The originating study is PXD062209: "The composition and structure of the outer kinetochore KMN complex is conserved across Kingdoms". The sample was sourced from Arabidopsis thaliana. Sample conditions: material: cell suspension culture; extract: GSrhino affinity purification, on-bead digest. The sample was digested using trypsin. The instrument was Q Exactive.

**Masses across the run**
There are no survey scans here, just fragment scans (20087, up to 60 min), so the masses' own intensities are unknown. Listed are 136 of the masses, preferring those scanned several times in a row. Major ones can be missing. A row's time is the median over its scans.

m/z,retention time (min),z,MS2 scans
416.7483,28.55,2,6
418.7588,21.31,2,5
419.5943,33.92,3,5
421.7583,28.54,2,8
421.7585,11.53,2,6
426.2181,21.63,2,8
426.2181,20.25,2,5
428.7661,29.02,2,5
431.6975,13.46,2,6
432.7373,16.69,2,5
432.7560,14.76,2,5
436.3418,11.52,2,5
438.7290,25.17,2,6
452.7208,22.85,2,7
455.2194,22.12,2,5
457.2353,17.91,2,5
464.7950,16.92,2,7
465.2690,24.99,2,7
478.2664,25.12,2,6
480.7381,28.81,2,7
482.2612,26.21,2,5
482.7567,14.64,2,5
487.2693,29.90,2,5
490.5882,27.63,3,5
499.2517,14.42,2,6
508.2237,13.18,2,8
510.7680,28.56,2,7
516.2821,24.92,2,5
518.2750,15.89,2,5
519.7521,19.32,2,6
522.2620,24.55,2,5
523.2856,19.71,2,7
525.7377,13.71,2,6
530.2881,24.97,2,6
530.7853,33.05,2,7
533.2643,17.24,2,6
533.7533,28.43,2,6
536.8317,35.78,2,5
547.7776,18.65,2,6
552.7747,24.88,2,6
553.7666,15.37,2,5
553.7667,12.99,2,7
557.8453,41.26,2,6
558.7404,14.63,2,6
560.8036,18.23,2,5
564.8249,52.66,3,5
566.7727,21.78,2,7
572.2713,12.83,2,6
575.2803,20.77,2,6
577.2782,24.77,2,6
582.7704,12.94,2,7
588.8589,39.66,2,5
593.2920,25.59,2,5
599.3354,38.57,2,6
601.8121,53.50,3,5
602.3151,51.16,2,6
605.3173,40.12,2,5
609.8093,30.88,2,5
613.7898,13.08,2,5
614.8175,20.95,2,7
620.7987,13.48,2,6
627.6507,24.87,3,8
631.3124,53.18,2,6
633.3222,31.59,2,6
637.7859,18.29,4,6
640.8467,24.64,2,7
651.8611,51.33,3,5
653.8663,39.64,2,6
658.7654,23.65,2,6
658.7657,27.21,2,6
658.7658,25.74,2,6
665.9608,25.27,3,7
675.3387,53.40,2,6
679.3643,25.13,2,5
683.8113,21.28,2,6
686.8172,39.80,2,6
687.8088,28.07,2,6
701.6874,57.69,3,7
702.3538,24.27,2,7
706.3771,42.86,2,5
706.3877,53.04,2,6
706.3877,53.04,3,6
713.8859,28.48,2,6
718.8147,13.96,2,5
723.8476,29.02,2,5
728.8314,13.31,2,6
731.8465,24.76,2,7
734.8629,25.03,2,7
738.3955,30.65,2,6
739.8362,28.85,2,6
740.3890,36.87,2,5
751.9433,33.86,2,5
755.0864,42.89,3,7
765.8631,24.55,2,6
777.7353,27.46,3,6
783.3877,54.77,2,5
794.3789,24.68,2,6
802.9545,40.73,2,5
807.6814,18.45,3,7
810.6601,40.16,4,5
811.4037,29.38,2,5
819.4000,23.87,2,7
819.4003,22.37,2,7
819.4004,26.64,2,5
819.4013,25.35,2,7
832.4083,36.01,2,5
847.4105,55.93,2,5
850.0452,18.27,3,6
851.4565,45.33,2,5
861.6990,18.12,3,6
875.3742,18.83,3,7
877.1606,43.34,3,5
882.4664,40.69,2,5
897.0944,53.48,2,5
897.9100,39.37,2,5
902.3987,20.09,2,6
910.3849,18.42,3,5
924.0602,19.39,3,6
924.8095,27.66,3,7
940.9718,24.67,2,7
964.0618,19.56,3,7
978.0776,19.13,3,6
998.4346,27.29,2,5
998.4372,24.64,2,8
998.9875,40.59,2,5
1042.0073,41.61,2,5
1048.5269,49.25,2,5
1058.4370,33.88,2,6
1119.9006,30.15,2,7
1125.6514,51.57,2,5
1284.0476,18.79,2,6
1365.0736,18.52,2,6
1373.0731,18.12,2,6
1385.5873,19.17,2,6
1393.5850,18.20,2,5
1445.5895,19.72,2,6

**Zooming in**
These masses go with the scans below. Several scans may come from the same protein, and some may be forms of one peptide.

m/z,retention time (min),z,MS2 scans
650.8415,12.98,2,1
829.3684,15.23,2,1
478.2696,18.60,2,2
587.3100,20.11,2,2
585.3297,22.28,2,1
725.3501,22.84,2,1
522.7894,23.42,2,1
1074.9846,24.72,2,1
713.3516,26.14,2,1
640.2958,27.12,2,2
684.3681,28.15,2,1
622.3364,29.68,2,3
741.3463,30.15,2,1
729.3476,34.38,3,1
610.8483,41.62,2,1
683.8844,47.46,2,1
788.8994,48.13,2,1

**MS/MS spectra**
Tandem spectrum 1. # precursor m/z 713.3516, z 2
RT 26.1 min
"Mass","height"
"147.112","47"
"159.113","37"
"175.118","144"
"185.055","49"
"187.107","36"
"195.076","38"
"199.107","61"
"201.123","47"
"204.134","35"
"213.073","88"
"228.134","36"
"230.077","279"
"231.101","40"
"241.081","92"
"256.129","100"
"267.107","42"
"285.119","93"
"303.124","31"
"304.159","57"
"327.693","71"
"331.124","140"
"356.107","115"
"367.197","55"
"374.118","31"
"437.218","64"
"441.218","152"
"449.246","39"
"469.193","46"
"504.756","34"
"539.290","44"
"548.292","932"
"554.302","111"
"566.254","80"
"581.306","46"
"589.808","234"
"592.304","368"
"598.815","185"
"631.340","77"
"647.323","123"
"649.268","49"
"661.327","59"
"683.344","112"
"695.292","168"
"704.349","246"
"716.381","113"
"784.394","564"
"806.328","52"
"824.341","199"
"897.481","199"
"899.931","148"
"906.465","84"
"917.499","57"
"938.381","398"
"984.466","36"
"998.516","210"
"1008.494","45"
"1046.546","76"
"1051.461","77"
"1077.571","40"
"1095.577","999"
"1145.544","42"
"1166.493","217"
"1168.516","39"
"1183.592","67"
Top hit: DNTPTITEIHER
Match confidence: 99%
Protein: Polyprotein, putative (T18F15.5, Q94LA8)
Annotation: 175.118: y_1; 304.159: y_2; 441.218: y_3; 554.302: y_4; 683.344: y_5; 784.394: y_6; 897.481: y_7; 449.246: y_7++; 998.516: y_8; 1095.577: y_9; 548.292: y_9++; 598.815: y_10++; 230.077: b_2; 331.124: b_3; 1077.571: y_9-H2O; 539.290: y_9-H2O++; 589.808: y_10-H2O++; 647.323: y_11-NH3++; 303.124: a_3; 704.349: prec-H2O++; 199.107: internal TP; 267.107: internal HE
Further peaks fit a co-eluting peptide: EEDLNEEEFDR [z=2] - 374.118: b_3; 566.254: y_4; 824.341: y_6; 938.381: y_7; 1051.461: y_8; 1166.493: y_9

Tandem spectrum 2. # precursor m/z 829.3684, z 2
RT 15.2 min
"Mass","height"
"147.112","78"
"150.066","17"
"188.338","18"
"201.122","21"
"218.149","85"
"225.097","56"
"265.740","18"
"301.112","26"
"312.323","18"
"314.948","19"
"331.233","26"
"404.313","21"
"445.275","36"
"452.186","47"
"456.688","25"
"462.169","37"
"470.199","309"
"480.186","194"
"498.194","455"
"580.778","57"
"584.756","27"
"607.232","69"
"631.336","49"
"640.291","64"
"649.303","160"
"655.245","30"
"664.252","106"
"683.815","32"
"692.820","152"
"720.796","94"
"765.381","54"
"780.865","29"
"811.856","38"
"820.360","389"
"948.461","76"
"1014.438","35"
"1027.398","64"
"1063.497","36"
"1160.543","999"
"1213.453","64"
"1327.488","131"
Top hit: GSESHPDTSEGENLAK
Match confidence: 99%
Protein: Nuclear-pore anchor (NUA, A4GSN8)
Annotation: 147.112: y_1; 218.149: y_2; 331.233: y_3; 445.275: y_4; 631.336: y_6; 948.461: y_9; 1063.497: y_10; 1160.543: y_11; 580.778: y_11++; 649.303: y_12++; 692.820: y_13++; 498.194: b_5; 1027.398: b_10; 1213.453: b_12; 607.232: b_12++; 1327.488: b_13; 664.252: b_13++; 720.796: b_14++; 201.122: y_2-NH3; 640.291: y_12-H2O++; 683.815: y_13-H2O++; 480.186: b_5-H2O; 655.245: b_13-H2O++; 470.199: a_5; 820.360: prec-H2O++; 225.097: internal SH; 301.112: internal GEN

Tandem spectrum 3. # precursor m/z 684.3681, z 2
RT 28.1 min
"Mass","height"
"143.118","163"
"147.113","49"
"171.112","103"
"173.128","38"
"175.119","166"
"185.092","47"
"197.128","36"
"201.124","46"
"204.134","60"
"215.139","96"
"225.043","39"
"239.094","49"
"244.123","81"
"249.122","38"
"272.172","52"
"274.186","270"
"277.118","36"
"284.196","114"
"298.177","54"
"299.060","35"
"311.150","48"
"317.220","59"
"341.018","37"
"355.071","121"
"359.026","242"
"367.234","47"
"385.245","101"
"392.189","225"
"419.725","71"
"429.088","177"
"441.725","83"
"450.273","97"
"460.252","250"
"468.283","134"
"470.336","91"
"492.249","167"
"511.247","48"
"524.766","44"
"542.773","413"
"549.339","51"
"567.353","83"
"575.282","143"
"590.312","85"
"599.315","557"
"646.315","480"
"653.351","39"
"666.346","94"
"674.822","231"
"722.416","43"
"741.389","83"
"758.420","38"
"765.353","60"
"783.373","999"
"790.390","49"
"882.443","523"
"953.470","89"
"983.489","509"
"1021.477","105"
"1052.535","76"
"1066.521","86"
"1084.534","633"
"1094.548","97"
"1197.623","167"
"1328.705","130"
Top hit: GIITTVHADGEVR
Match confidence: 99%
Protein: E3 ubiquitin-protein ligase KEG (KEG, Q9FY48)
Annotation: 175.119: y_1; 274.186: y_2; 460.252: y_4; 575.282: y_5; 646.315: y_6; 783.373: y_7; 392.189: y_7++; 882.443: y_8; 441.725: y_8++; 983.489: y_9; 492.249: y_9++; 1084.534: y_10; 542.773: y_10++; 1197.623: y_11; 599.315: y_11++; 171.112: b_2; 284.196: b_3; 385.245: b_4; 722.416: b_7; 1094.548: b_11; 1066.521: y_10-H2O; 590.312: y_11-H2O++; 367.234: b_4-H2O; 468.283: b_5-H2O; 567.353: b_6-H2O; 143.118: a_2; 173.128: internal TV-CO; 197.128: internal IT-H2O; 201.124: internal TV; 215.139: internal IT

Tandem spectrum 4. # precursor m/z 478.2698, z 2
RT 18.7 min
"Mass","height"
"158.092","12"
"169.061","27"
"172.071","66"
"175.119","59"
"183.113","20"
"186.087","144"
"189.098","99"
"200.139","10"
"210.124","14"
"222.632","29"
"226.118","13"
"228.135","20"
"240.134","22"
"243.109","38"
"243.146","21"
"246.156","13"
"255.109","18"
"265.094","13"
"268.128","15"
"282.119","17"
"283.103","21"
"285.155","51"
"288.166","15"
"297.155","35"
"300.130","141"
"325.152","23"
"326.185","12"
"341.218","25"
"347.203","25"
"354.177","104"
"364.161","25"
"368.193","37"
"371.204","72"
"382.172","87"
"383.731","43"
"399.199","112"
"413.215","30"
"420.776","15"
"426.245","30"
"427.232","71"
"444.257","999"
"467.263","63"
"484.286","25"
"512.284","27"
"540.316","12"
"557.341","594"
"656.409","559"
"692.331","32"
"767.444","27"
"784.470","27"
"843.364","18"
Top hit: GGGQVIPTAR
Match confidence: 99%
Protein: Elongation factor 2 (LOS1, Q9ASR1)
Annotation: 175.119: y_1; 246.156: y_2; 347.203: y_3; 444.257: y_4; 557.341: y_5; 656.409: y_6; 784.470: y_7; 172.071: b_3; 300.130: b_4; 399.199: b_5; 512.284: b_6; 158.092: y_1-NH3; 426.245: y_4-H2O; 427.232: y_4-NH3; 540.316: y_5-NH3; 767.444: y_7-NH3; 383.731: y_7-H2O++; 282.119: b_4-H2O; 283.103: b_4-NH3; 382.172: b_5-NH3; 371.204: a_5; 484.286: a_6; 186.087: internal GQ; 200.139: internal QV-CO; 228.135: internal QV; 243.109: internal GGQ; 285.155: internal GQV; 341.218: internal QVI

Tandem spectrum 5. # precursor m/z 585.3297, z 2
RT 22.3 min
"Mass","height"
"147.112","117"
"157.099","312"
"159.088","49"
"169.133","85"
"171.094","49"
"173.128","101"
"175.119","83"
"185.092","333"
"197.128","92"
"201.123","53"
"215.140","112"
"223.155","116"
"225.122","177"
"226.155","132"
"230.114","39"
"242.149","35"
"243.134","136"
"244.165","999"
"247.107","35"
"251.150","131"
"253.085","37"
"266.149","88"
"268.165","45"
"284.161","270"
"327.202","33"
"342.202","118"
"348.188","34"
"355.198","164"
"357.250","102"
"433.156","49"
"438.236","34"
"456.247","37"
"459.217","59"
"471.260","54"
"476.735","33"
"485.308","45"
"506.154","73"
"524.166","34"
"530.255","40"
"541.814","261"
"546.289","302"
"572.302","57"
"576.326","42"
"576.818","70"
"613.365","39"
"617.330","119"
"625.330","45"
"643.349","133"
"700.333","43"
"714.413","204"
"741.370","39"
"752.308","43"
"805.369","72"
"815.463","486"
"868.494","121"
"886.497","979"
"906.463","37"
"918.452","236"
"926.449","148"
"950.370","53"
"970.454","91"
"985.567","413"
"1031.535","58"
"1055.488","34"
Top hit: SPVATTQQLPK
Match confidence: 99%
Protein: Nuclear-pore anchor (NUA, A4GSN8)
Annotation: 147.112: y_1; 244.165: y_2; 357.250: y_3; 485.308: y_4; 613.365: y_5; 714.413: y_6; 815.463: y_7; 886.497: y_8; 985.567: y_9; 541.814: y_10++; 185.092: b_2; 284.161: b_3; 355.198: b_4; 456.247: b_5; 226.155: y_2-H2O; 868.494: y_8-H2O; 266.149: b_3-H2O; 438.236: b_5-H2O; 157.099: a_2; 327.202: a_4; 576.326: prec-H2O++; 576.818: prec-NH3++; 169.133: internal PV-CO; 197.128: internal PV; 230.114: internal TQ; 242.149: internal QL; 268.165: internal PVA; 459.217: internal TTQQ

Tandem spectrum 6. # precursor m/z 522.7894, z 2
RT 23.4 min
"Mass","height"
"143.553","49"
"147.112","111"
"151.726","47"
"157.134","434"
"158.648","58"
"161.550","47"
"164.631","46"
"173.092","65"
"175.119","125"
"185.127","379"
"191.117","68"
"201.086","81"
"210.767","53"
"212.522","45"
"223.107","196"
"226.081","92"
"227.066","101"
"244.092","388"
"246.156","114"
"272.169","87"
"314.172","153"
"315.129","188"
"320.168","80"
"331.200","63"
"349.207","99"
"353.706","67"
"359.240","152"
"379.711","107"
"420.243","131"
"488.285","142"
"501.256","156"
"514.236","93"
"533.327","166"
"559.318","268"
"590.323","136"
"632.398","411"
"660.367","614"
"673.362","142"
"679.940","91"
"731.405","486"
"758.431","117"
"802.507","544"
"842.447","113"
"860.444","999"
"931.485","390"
Top hit: LAEATAELAR
Match confidence: 99%
Protein: Nuclear-pore anchor (NUA, A4GSN8)
Annotation: 175.119: y_1; 246.156: y_2; 359.240: y_3; 488.285: y_4; 559.318: y_5; 660.367: y_6; 731.405: y_7; 860.444: y_8; 931.485: y_9; 185.127: b_2; 314.172: b_3; 842.447: y_8-H2O; 157.134: a_2; 173.092: internal AT; 201.086: internal AE
Further peaks fit a co-eluting peptide: DQAVVLATTK [z=2] - 147.112: y_1; 244.092: b_2; 315.129: b_3; 349.207: y_3; 420.243: y_4; 533.327: y_5; 632.398: y_6; 802.507: y_8

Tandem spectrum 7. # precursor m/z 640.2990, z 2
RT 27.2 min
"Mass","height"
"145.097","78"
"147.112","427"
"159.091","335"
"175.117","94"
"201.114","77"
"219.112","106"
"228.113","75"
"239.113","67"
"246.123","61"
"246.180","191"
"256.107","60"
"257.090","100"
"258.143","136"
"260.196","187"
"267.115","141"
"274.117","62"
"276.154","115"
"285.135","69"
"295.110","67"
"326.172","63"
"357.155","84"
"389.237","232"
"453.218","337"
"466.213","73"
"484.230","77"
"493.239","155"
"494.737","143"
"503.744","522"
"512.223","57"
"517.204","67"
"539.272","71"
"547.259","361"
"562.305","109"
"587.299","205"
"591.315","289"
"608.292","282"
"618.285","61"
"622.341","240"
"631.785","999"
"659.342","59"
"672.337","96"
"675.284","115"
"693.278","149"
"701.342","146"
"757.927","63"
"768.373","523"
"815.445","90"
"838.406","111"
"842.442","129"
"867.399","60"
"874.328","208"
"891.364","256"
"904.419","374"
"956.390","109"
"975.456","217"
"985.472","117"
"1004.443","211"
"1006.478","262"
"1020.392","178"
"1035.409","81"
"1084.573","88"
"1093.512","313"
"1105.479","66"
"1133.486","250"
Top hit: WSTHYTDLEK
Match confidence: 99%
Protein: E3 ubiquitin-protein ligase KEG (KEG, Q9FY48)
Annotation: 147.112: y_1; 276.154: y_2; 389.237: y_3; 768.373: y_6; 453.218: y_7++; 1006.478: y_8; 503.744: y_8++; 1093.512: y_9; 547.259: y_9++; 274.117: b_2; 512.223: b_4; 675.284: b_5; 891.364: b_7; 1004.443: b_8; 1133.486: b_9; 258.143: y_2-H2O; 587.299: y_5-H2O; 494.737: y_8-H2O++; 256.107: b_2-H2O; 357.155: b_3-H2O; 246.123: a_2; 484.230: a_4; 631.785: prec-NH3++; 239.113: internal TH; 517.204: internal HYTD; 159.091: immonium W
Further peaks fit a co-eluting peptide: YMFHNPEDVK [z=2] - 246.180: y_2; 295.110: b_2; 693.278: b_5; 701.342: y_6; 838.406: y_7; 985.472: y_8

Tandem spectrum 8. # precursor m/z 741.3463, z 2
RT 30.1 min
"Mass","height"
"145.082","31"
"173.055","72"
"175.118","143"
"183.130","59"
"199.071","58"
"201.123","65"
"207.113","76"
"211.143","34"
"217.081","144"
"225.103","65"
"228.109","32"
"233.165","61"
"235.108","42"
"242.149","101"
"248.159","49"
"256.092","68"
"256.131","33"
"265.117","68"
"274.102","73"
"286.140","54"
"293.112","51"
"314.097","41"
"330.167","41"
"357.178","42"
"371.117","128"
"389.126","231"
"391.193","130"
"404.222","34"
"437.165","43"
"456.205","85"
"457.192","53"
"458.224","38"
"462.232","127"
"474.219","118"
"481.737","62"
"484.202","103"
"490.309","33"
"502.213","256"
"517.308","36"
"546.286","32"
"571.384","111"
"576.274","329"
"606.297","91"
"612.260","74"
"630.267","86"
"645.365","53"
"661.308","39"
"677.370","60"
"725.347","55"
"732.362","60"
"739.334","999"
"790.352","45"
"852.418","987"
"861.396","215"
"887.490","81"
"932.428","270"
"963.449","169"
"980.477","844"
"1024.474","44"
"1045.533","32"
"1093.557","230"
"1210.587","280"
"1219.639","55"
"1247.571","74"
Top hit: GDTDLQLYNASER
Match confidence: 99%
Protein: Peptidyl-prolyl cis-trans isomerase CYP57 (CYP57, Q6Q152)
Annotation: 175.118: y_1; 391.193: y_3; 462.232: y_4; 576.274: y_5; 739.334: y_6; 852.418: y_7; 980.477: y_8; 1093.557: y_9; 173.055: b_2; 274.102: b_3; 389.126: b_4; 502.213: b_5; 630.267: b_6; 963.449: y_8-NH3; 481.737: y_8-H2O++; 256.092: b_3-H2O; 371.117: b_4-H2O; 484.202: b_5-H2O; 612.260: b_6-H2O; 725.347: b_7-H2O; 474.219: a_5; 199.071: internal DT-H2O; 217.081: internal DT; 242.149: internal LQ; 330.167: internal TDL; 357.178: internal DLQ; 458.224: internal TDLQ

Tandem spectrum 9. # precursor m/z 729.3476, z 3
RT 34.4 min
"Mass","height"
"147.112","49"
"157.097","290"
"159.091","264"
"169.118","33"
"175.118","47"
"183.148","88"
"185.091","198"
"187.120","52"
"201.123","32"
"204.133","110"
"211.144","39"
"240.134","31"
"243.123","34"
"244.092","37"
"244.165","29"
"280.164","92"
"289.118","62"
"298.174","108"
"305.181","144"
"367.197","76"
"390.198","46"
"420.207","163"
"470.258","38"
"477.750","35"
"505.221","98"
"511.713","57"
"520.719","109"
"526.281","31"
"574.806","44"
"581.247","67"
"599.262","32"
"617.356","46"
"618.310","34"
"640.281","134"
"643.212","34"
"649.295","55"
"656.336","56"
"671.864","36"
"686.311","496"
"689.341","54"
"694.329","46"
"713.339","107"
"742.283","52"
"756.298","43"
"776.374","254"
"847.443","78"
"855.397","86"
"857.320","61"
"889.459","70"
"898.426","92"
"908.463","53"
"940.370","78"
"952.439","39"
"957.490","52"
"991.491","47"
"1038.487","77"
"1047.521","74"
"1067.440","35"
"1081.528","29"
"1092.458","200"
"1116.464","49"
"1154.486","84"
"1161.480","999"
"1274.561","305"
Top hit: FGWSGHSHGSVGTISAIDADGK
Match confidence: 99%
Protein: E3 ubiquitin-protein ligase KEG (KEG, Q9FY48)
Annotation: 147.112: y_1; 204.133: y_2; 390.198: y_4; 505.221: y_5; 618.310: y_6; 689.341: y_7; 776.374: y_8; 889.459: y_9; 1047.521: y_11; 898.426: y_19++; 520.719: b_10++; 649.295: b_13++; 511.713: b_10-H2O++; 640.281: b_13-H2O++; 244.092: internal ADG; 159.091: immonium W

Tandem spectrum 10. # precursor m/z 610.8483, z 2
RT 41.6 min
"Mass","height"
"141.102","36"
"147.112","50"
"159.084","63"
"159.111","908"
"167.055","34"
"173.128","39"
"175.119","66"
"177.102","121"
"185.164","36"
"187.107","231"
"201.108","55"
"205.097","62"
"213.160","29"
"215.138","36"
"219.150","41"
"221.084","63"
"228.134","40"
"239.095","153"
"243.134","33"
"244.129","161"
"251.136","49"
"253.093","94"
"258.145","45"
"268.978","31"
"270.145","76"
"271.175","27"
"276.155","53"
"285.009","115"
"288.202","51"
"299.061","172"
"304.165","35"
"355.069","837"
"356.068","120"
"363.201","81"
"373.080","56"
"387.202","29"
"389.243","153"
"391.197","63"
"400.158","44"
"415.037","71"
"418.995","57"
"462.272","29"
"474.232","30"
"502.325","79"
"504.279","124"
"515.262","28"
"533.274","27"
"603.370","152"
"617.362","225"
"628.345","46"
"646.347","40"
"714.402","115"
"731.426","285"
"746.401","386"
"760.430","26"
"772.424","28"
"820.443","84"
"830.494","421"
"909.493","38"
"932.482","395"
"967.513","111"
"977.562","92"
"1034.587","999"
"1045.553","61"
Top hit: SVGFVQTILEK
Match confidence: 99%
Protein: E3 ubiquitin-protein ligase KEG (KEG, Q9FY48)
Annotation: 147.112: y_1; 276.155: y_2; 389.243: y_3; 502.325: y_4; 603.370: y_5; 731.426: y_6; 830.494: y_7; 977.562: y_8; 1034.587: y_9; 187.107: b_2; 244.129: b_3; 391.197: b_4; 258.145: y_2-H2O; 714.402: y_6-NH3; 159.111: a_2; 363.201: a_4; 177.102: internal GF-CO; 205.097: internal GF; 215.138: internal TI; 228.134: internal VQ; 243.134: internal LE; 304.165: internal VGF
Further peaks fit a co-eluting peptide: SSLWEIDTLR [z=2] - 175.119: y_1; 288.202: y_2; 474.232: b_4; 504.279: y_4; 617.362: y_5; 746.401: y_6; 932.482: y_7

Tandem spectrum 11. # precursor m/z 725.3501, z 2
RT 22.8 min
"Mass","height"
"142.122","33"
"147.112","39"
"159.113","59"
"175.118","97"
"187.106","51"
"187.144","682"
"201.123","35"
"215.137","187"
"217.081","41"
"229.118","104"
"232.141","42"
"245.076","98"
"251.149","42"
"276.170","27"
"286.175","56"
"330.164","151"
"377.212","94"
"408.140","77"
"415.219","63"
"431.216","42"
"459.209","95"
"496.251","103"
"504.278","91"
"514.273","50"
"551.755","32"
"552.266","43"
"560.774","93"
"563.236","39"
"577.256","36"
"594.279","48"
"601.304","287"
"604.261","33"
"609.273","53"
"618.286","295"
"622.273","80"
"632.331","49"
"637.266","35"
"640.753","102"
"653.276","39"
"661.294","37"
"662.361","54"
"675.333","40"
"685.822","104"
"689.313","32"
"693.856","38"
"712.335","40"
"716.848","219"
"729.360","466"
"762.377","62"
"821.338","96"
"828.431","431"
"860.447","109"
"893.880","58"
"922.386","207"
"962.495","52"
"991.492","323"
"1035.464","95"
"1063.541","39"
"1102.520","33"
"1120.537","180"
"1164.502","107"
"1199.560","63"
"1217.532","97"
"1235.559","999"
Top hit: TIDEYVQSHTTR
Match confidence: 99%
Protein: Polyprotein, putative (T18F15.5, Q94LA8)
Annotation: 175.118: y_1; 276.170: y_2; 377.212: y_3; 514.273: y_4; 601.304: y_5; 729.360: y_6; 828.431: y_7; 991.492: y_8; 496.251: y_8++; 1120.537: y_9; 560.774: y_9++; 1235.559: y_10; 618.286: y_10++; 215.137: b_2; 330.164: b_3; 459.209: b_4; 622.273: b_5; 712.335: y_6-NH3; 1102.520: y_9-H2O; 552.266: y_9-NH3++; 1217.532: y_10-H2O; 609.273: y_10-H2O++; 604.261: b_5-H2O; 187.144: a_2; 431.216: a_4; 594.279: a_5; 716.848: prec-NH3++; 201.123: internal ID-CO; 217.081: internal DE-CO; 229.118: internal ID; 245.076: internal DE; 408.140: internal DEY

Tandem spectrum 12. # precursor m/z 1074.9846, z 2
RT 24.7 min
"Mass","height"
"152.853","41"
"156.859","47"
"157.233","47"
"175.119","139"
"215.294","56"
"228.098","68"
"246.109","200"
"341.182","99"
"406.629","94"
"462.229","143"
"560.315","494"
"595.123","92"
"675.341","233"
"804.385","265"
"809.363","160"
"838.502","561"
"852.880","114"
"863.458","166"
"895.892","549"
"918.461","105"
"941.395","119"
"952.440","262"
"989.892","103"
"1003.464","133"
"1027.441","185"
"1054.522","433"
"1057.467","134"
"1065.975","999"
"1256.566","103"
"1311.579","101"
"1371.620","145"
Top hit: SGTISSGSTDSDHLEDSGLQR
Match confidence: 90%
Protein: Nuclear-pore anchor (NUA, A4GSN8)
Annotation: 175.119: y_1; 560.315: y_5; 675.341: y_6; 804.385: y_7; 1054.522: y_9; 1371.620: y_12; 895.892: y_17++; 952.440: y_18++; 246.109: b_3; 228.098: b_3-H2O; 341.182: b_4-H2O; 1065.975: prec-H2O++

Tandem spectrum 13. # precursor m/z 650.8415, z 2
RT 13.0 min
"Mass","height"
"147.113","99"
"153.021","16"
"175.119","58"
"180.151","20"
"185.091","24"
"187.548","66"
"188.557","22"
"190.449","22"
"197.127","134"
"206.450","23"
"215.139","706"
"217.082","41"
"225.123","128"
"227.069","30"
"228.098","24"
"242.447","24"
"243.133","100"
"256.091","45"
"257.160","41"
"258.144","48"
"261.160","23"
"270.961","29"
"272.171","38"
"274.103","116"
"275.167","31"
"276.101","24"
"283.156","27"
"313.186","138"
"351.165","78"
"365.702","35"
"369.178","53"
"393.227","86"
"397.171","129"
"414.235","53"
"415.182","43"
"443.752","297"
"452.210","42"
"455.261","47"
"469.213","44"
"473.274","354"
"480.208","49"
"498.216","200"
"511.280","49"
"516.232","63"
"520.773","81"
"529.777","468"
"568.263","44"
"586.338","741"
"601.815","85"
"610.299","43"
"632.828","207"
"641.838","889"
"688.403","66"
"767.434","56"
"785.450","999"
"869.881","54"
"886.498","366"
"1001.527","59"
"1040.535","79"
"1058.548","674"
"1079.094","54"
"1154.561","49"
Top hit: EIGDTPSKPTQK
Match confidence: 99%
Protein: Peptidyl-prolyl cis-trans isomerase CYP57 (CYP57, Q6Q152)
Annotation: 147.113: y_1; 275.167: y_2; 473.274: y_4; 688.403: y_6; 785.450: y_7; 393.227: y_7++; 886.498: y_8; 443.752: y_8++; 1001.527: y_9; 1058.548: y_10; 529.777: y_10++; 243.133: b_2; 415.182: b_4; 516.232: b_5; 1154.561: b_11; 257.160: y_2-H2O; 258.144: y_2-NH3; 455.261: y_4-H2O; 767.434: y_7-H2O; 1040.535: y_10-H2O; 520.773: y_10-H2O++; 225.123: b_2-H2O; 397.171: b_4-H2O; 498.216: b_5-H2O; 215.139: a_2; 641.838: prec-H2O++; 185.091: internal PS; 217.082: internal DT; 256.091: internal GDT-H2O; 274.103: internal GDT; 313.186: internal PSK; 414.235: internal TPSK

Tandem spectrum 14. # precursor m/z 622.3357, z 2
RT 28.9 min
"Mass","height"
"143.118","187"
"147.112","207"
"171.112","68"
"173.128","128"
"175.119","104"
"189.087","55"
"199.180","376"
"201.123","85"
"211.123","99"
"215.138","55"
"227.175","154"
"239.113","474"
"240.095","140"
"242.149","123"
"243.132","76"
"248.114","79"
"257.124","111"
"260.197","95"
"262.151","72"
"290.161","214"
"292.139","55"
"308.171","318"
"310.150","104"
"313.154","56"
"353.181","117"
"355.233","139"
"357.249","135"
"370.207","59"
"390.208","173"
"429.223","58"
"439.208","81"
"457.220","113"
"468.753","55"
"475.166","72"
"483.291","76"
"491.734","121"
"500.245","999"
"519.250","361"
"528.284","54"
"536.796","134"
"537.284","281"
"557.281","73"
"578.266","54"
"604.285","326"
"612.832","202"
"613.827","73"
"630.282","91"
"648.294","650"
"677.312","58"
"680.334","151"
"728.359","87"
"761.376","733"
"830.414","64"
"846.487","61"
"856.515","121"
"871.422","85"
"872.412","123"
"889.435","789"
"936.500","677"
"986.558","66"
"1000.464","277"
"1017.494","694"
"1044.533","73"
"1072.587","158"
Top hit: LLQQLEEQSR
Match confidence: 99%
Protein: RNA cytidine acetyltransferase 1 (At1g10490, Q9XIK4)
Annotation: 175.119: y_1; 262.151: y_2; 390.208: y_3; 519.250: y_4; 648.294: y_5; 761.376: y_6; 889.435: y_7; 1017.494: y_8; 227.175: b_2; 355.233: b_3; 483.291: b_4; 630.282: y_5-H2O; 871.422: y_7-H2O; 872.412: y_7-NH3; 1000.464: y_8-NH3; 500.245: y_8-H2O++; 557.281: y_9-NH3++; 199.180: a_2; 613.827: prec-NH3++; 215.138: internal LE-CO; 242.149: internal LQ; 243.132: internal LE; 257.124: internal QQ; 370.207: internal LQQ

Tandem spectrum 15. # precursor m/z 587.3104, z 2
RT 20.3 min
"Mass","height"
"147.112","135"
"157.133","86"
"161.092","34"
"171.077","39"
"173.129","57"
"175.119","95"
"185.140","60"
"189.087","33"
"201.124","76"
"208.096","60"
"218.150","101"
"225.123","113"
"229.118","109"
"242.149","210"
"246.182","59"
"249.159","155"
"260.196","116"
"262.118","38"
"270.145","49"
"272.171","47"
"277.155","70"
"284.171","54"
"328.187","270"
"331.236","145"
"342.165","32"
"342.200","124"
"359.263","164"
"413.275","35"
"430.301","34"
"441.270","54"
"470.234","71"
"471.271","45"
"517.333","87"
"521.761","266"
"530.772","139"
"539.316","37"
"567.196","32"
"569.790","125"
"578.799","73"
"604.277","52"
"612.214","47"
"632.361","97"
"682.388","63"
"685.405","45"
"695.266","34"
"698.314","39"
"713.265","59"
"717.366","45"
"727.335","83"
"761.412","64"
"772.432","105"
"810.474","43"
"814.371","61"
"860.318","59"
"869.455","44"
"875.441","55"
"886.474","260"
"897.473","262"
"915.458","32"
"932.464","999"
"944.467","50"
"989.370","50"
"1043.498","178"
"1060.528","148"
Top hit: LQGNEDSVLAK
Match confidence: 99%
Protein: Peptidyl-prolyl cis-trans isomerase CYP57 (CYP57, Q6Q152)
Annotation: 147.112: y_1; 218.150: y_2; 331.236: y_3; 430.301: y_4; 517.333: y_5; 632.361: y_6; 761.412: y_7; 875.441: y_8; 932.464: y_9; 1060.528: y_10; 530.772: y_10++; 242.149: b_2; 201.124: y_2-NH3; 413.275: y_4-NH3; 1043.498: y_10-NH3; 521.761: y_10-H2O++; 225.123: b_2-NH3; 578.799: prec-NH3++

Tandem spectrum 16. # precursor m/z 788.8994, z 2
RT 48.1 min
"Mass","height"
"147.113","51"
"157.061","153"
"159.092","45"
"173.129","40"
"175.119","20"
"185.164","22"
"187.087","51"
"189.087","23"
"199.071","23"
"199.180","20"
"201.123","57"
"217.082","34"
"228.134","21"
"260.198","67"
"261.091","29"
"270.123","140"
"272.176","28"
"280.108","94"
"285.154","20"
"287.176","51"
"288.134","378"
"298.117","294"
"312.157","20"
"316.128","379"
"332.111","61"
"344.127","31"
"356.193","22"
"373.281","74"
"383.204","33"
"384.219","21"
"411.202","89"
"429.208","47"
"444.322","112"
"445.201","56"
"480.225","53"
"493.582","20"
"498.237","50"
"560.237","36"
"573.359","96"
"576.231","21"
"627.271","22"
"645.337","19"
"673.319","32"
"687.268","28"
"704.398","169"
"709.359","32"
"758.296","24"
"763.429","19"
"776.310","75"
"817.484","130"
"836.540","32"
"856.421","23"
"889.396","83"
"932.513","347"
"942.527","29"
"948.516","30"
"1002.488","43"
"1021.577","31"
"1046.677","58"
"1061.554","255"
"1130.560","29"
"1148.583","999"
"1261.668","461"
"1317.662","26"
Top hit: EWISEDLMEALLK
Match confidence: 99%
Protein: E3 ubiquitin-protein ligase KEG (KEG, Q9FY48)
Annotation: 147.113: y_1; 260.198: y_2; 373.281: y_3; 444.322: y_4; 573.359: y_5; 704.398: y_6; 817.484: y_7; 932.513: y_8; 1061.554: y_9; 1148.583: y_10; 1261.668: y_11; 316.128: b_2; 429.208: b_3; 298.117: b_2-H2O; 411.202: b_3-H2O; 498.237: b_4-H2O; 627.271: b_5-H2O; 288.134: a_2; 173.129: internal IS-CO; 189.087: internal SE-CO; 199.071: internal SE-H2O; 201.123: internal IS; 217.082: internal SE; 261.091: internal ME; 159.092: immonium W

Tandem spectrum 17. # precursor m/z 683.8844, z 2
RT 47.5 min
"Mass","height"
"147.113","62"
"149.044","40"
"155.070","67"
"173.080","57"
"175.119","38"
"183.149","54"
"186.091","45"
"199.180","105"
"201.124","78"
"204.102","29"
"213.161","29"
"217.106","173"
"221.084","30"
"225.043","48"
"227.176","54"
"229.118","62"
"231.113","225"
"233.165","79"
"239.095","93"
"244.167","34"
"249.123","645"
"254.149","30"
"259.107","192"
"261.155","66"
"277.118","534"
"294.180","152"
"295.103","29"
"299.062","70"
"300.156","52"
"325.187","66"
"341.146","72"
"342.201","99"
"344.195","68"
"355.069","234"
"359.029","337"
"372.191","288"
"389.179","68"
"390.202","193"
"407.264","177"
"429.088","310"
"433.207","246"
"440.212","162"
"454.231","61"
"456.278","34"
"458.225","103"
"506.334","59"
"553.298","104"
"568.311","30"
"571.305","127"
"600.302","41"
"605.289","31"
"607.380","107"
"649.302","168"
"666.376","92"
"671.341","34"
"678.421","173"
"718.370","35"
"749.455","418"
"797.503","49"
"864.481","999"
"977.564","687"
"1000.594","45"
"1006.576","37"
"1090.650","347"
Top hit: EFLLDAATVIFK
Match confidence: 99%
Protein: Uncharacterized protein (At2g41960, A0A178VTC6)
Annotation: 147.113: y_1; 294.180: y_2; 407.264: y_3; 506.334: y_4; 607.380: y_5; 678.421: y_6; 749.455: y_7; 864.481: y_8; 977.564: y_9; 1090.650: y_10; 277.118: b_2; 390.202: b_3; 259.107: b_2-H2O; 372.191: b_3-H2O; 600.302: b_5-H2O; 671.341: b_6-H2O; 249.123: a_2; 199.180: internal LL-CO; 201.124: internal TV; 213.161: internal VI; 227.176: internal LL; 229.118: internal LD; 300.156: internal LDA; 342.201: internal LLD

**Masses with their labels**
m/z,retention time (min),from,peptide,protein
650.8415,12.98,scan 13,EIGDTPSKPTQK,CYP57
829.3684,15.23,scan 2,GSESHPDTSEGENLAK,NUA
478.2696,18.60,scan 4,GGGQVIPTAR,LOS1
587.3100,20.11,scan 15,LQGNEDSVLAK,CYP57
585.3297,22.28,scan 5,SPVATTQQLPK,NUA
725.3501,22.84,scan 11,TIDEYVQSHTTR,T18F15.5
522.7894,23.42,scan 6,LAEATAELAR,NUA
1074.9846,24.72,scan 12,SGTISSGSTDSDHLEDSGLQR,NUA
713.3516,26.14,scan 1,DNTPTITEIHER,T18F15.5
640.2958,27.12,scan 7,WSTHYTDLEK,KEG
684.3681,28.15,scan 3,GIITTVHADGEVR,KEG
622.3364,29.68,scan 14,LLQQLEEQSR,At1g10490
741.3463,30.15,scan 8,GDTDLQLYNASER,CYP57
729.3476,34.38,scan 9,FGWSGHSHGSVGTISAIDADGK,KEG
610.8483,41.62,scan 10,SVGFVQTILEK,KEG
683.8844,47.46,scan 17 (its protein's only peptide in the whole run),EFLLDAATVIFK,Uncharacterized protein (A0A178VTC6) (rests on one peptide)
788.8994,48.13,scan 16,EWISEDLMEALLK,KEG

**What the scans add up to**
- Scans 1 and 11: 2 peptides of Polyprotein, putative (T18F15.5, Q94LA8). These scans cover residues 148-159 and 198-209 of its 1459 residues.
- Scans 2, 5, 6 and 12: 4 peptides of Nuclear-pore anchor (NUA, A4GSN8). These scans cover residues 166-175, 1183-1203, 1666-1676 and 1790-1805 of its 2093 residues.
- Scans 3, 7, 9, 10 and 16: 5 peptides of E3 ubiquitin-protein ligase KEG (KEG, Q9FY48). These scans cover residues 844-856, 892-902, 1293-1302, 1334-1346 and 1450-1471 of its 1625 residues.
- Scans 8, 13 and 15: 3 peptides of Peptidyl-prolyl cis-trans isomerase CYP57 (CYP57, Q6Q152). These scans cover residues 311-322, 372-384 and 396-406 of its 504 residues.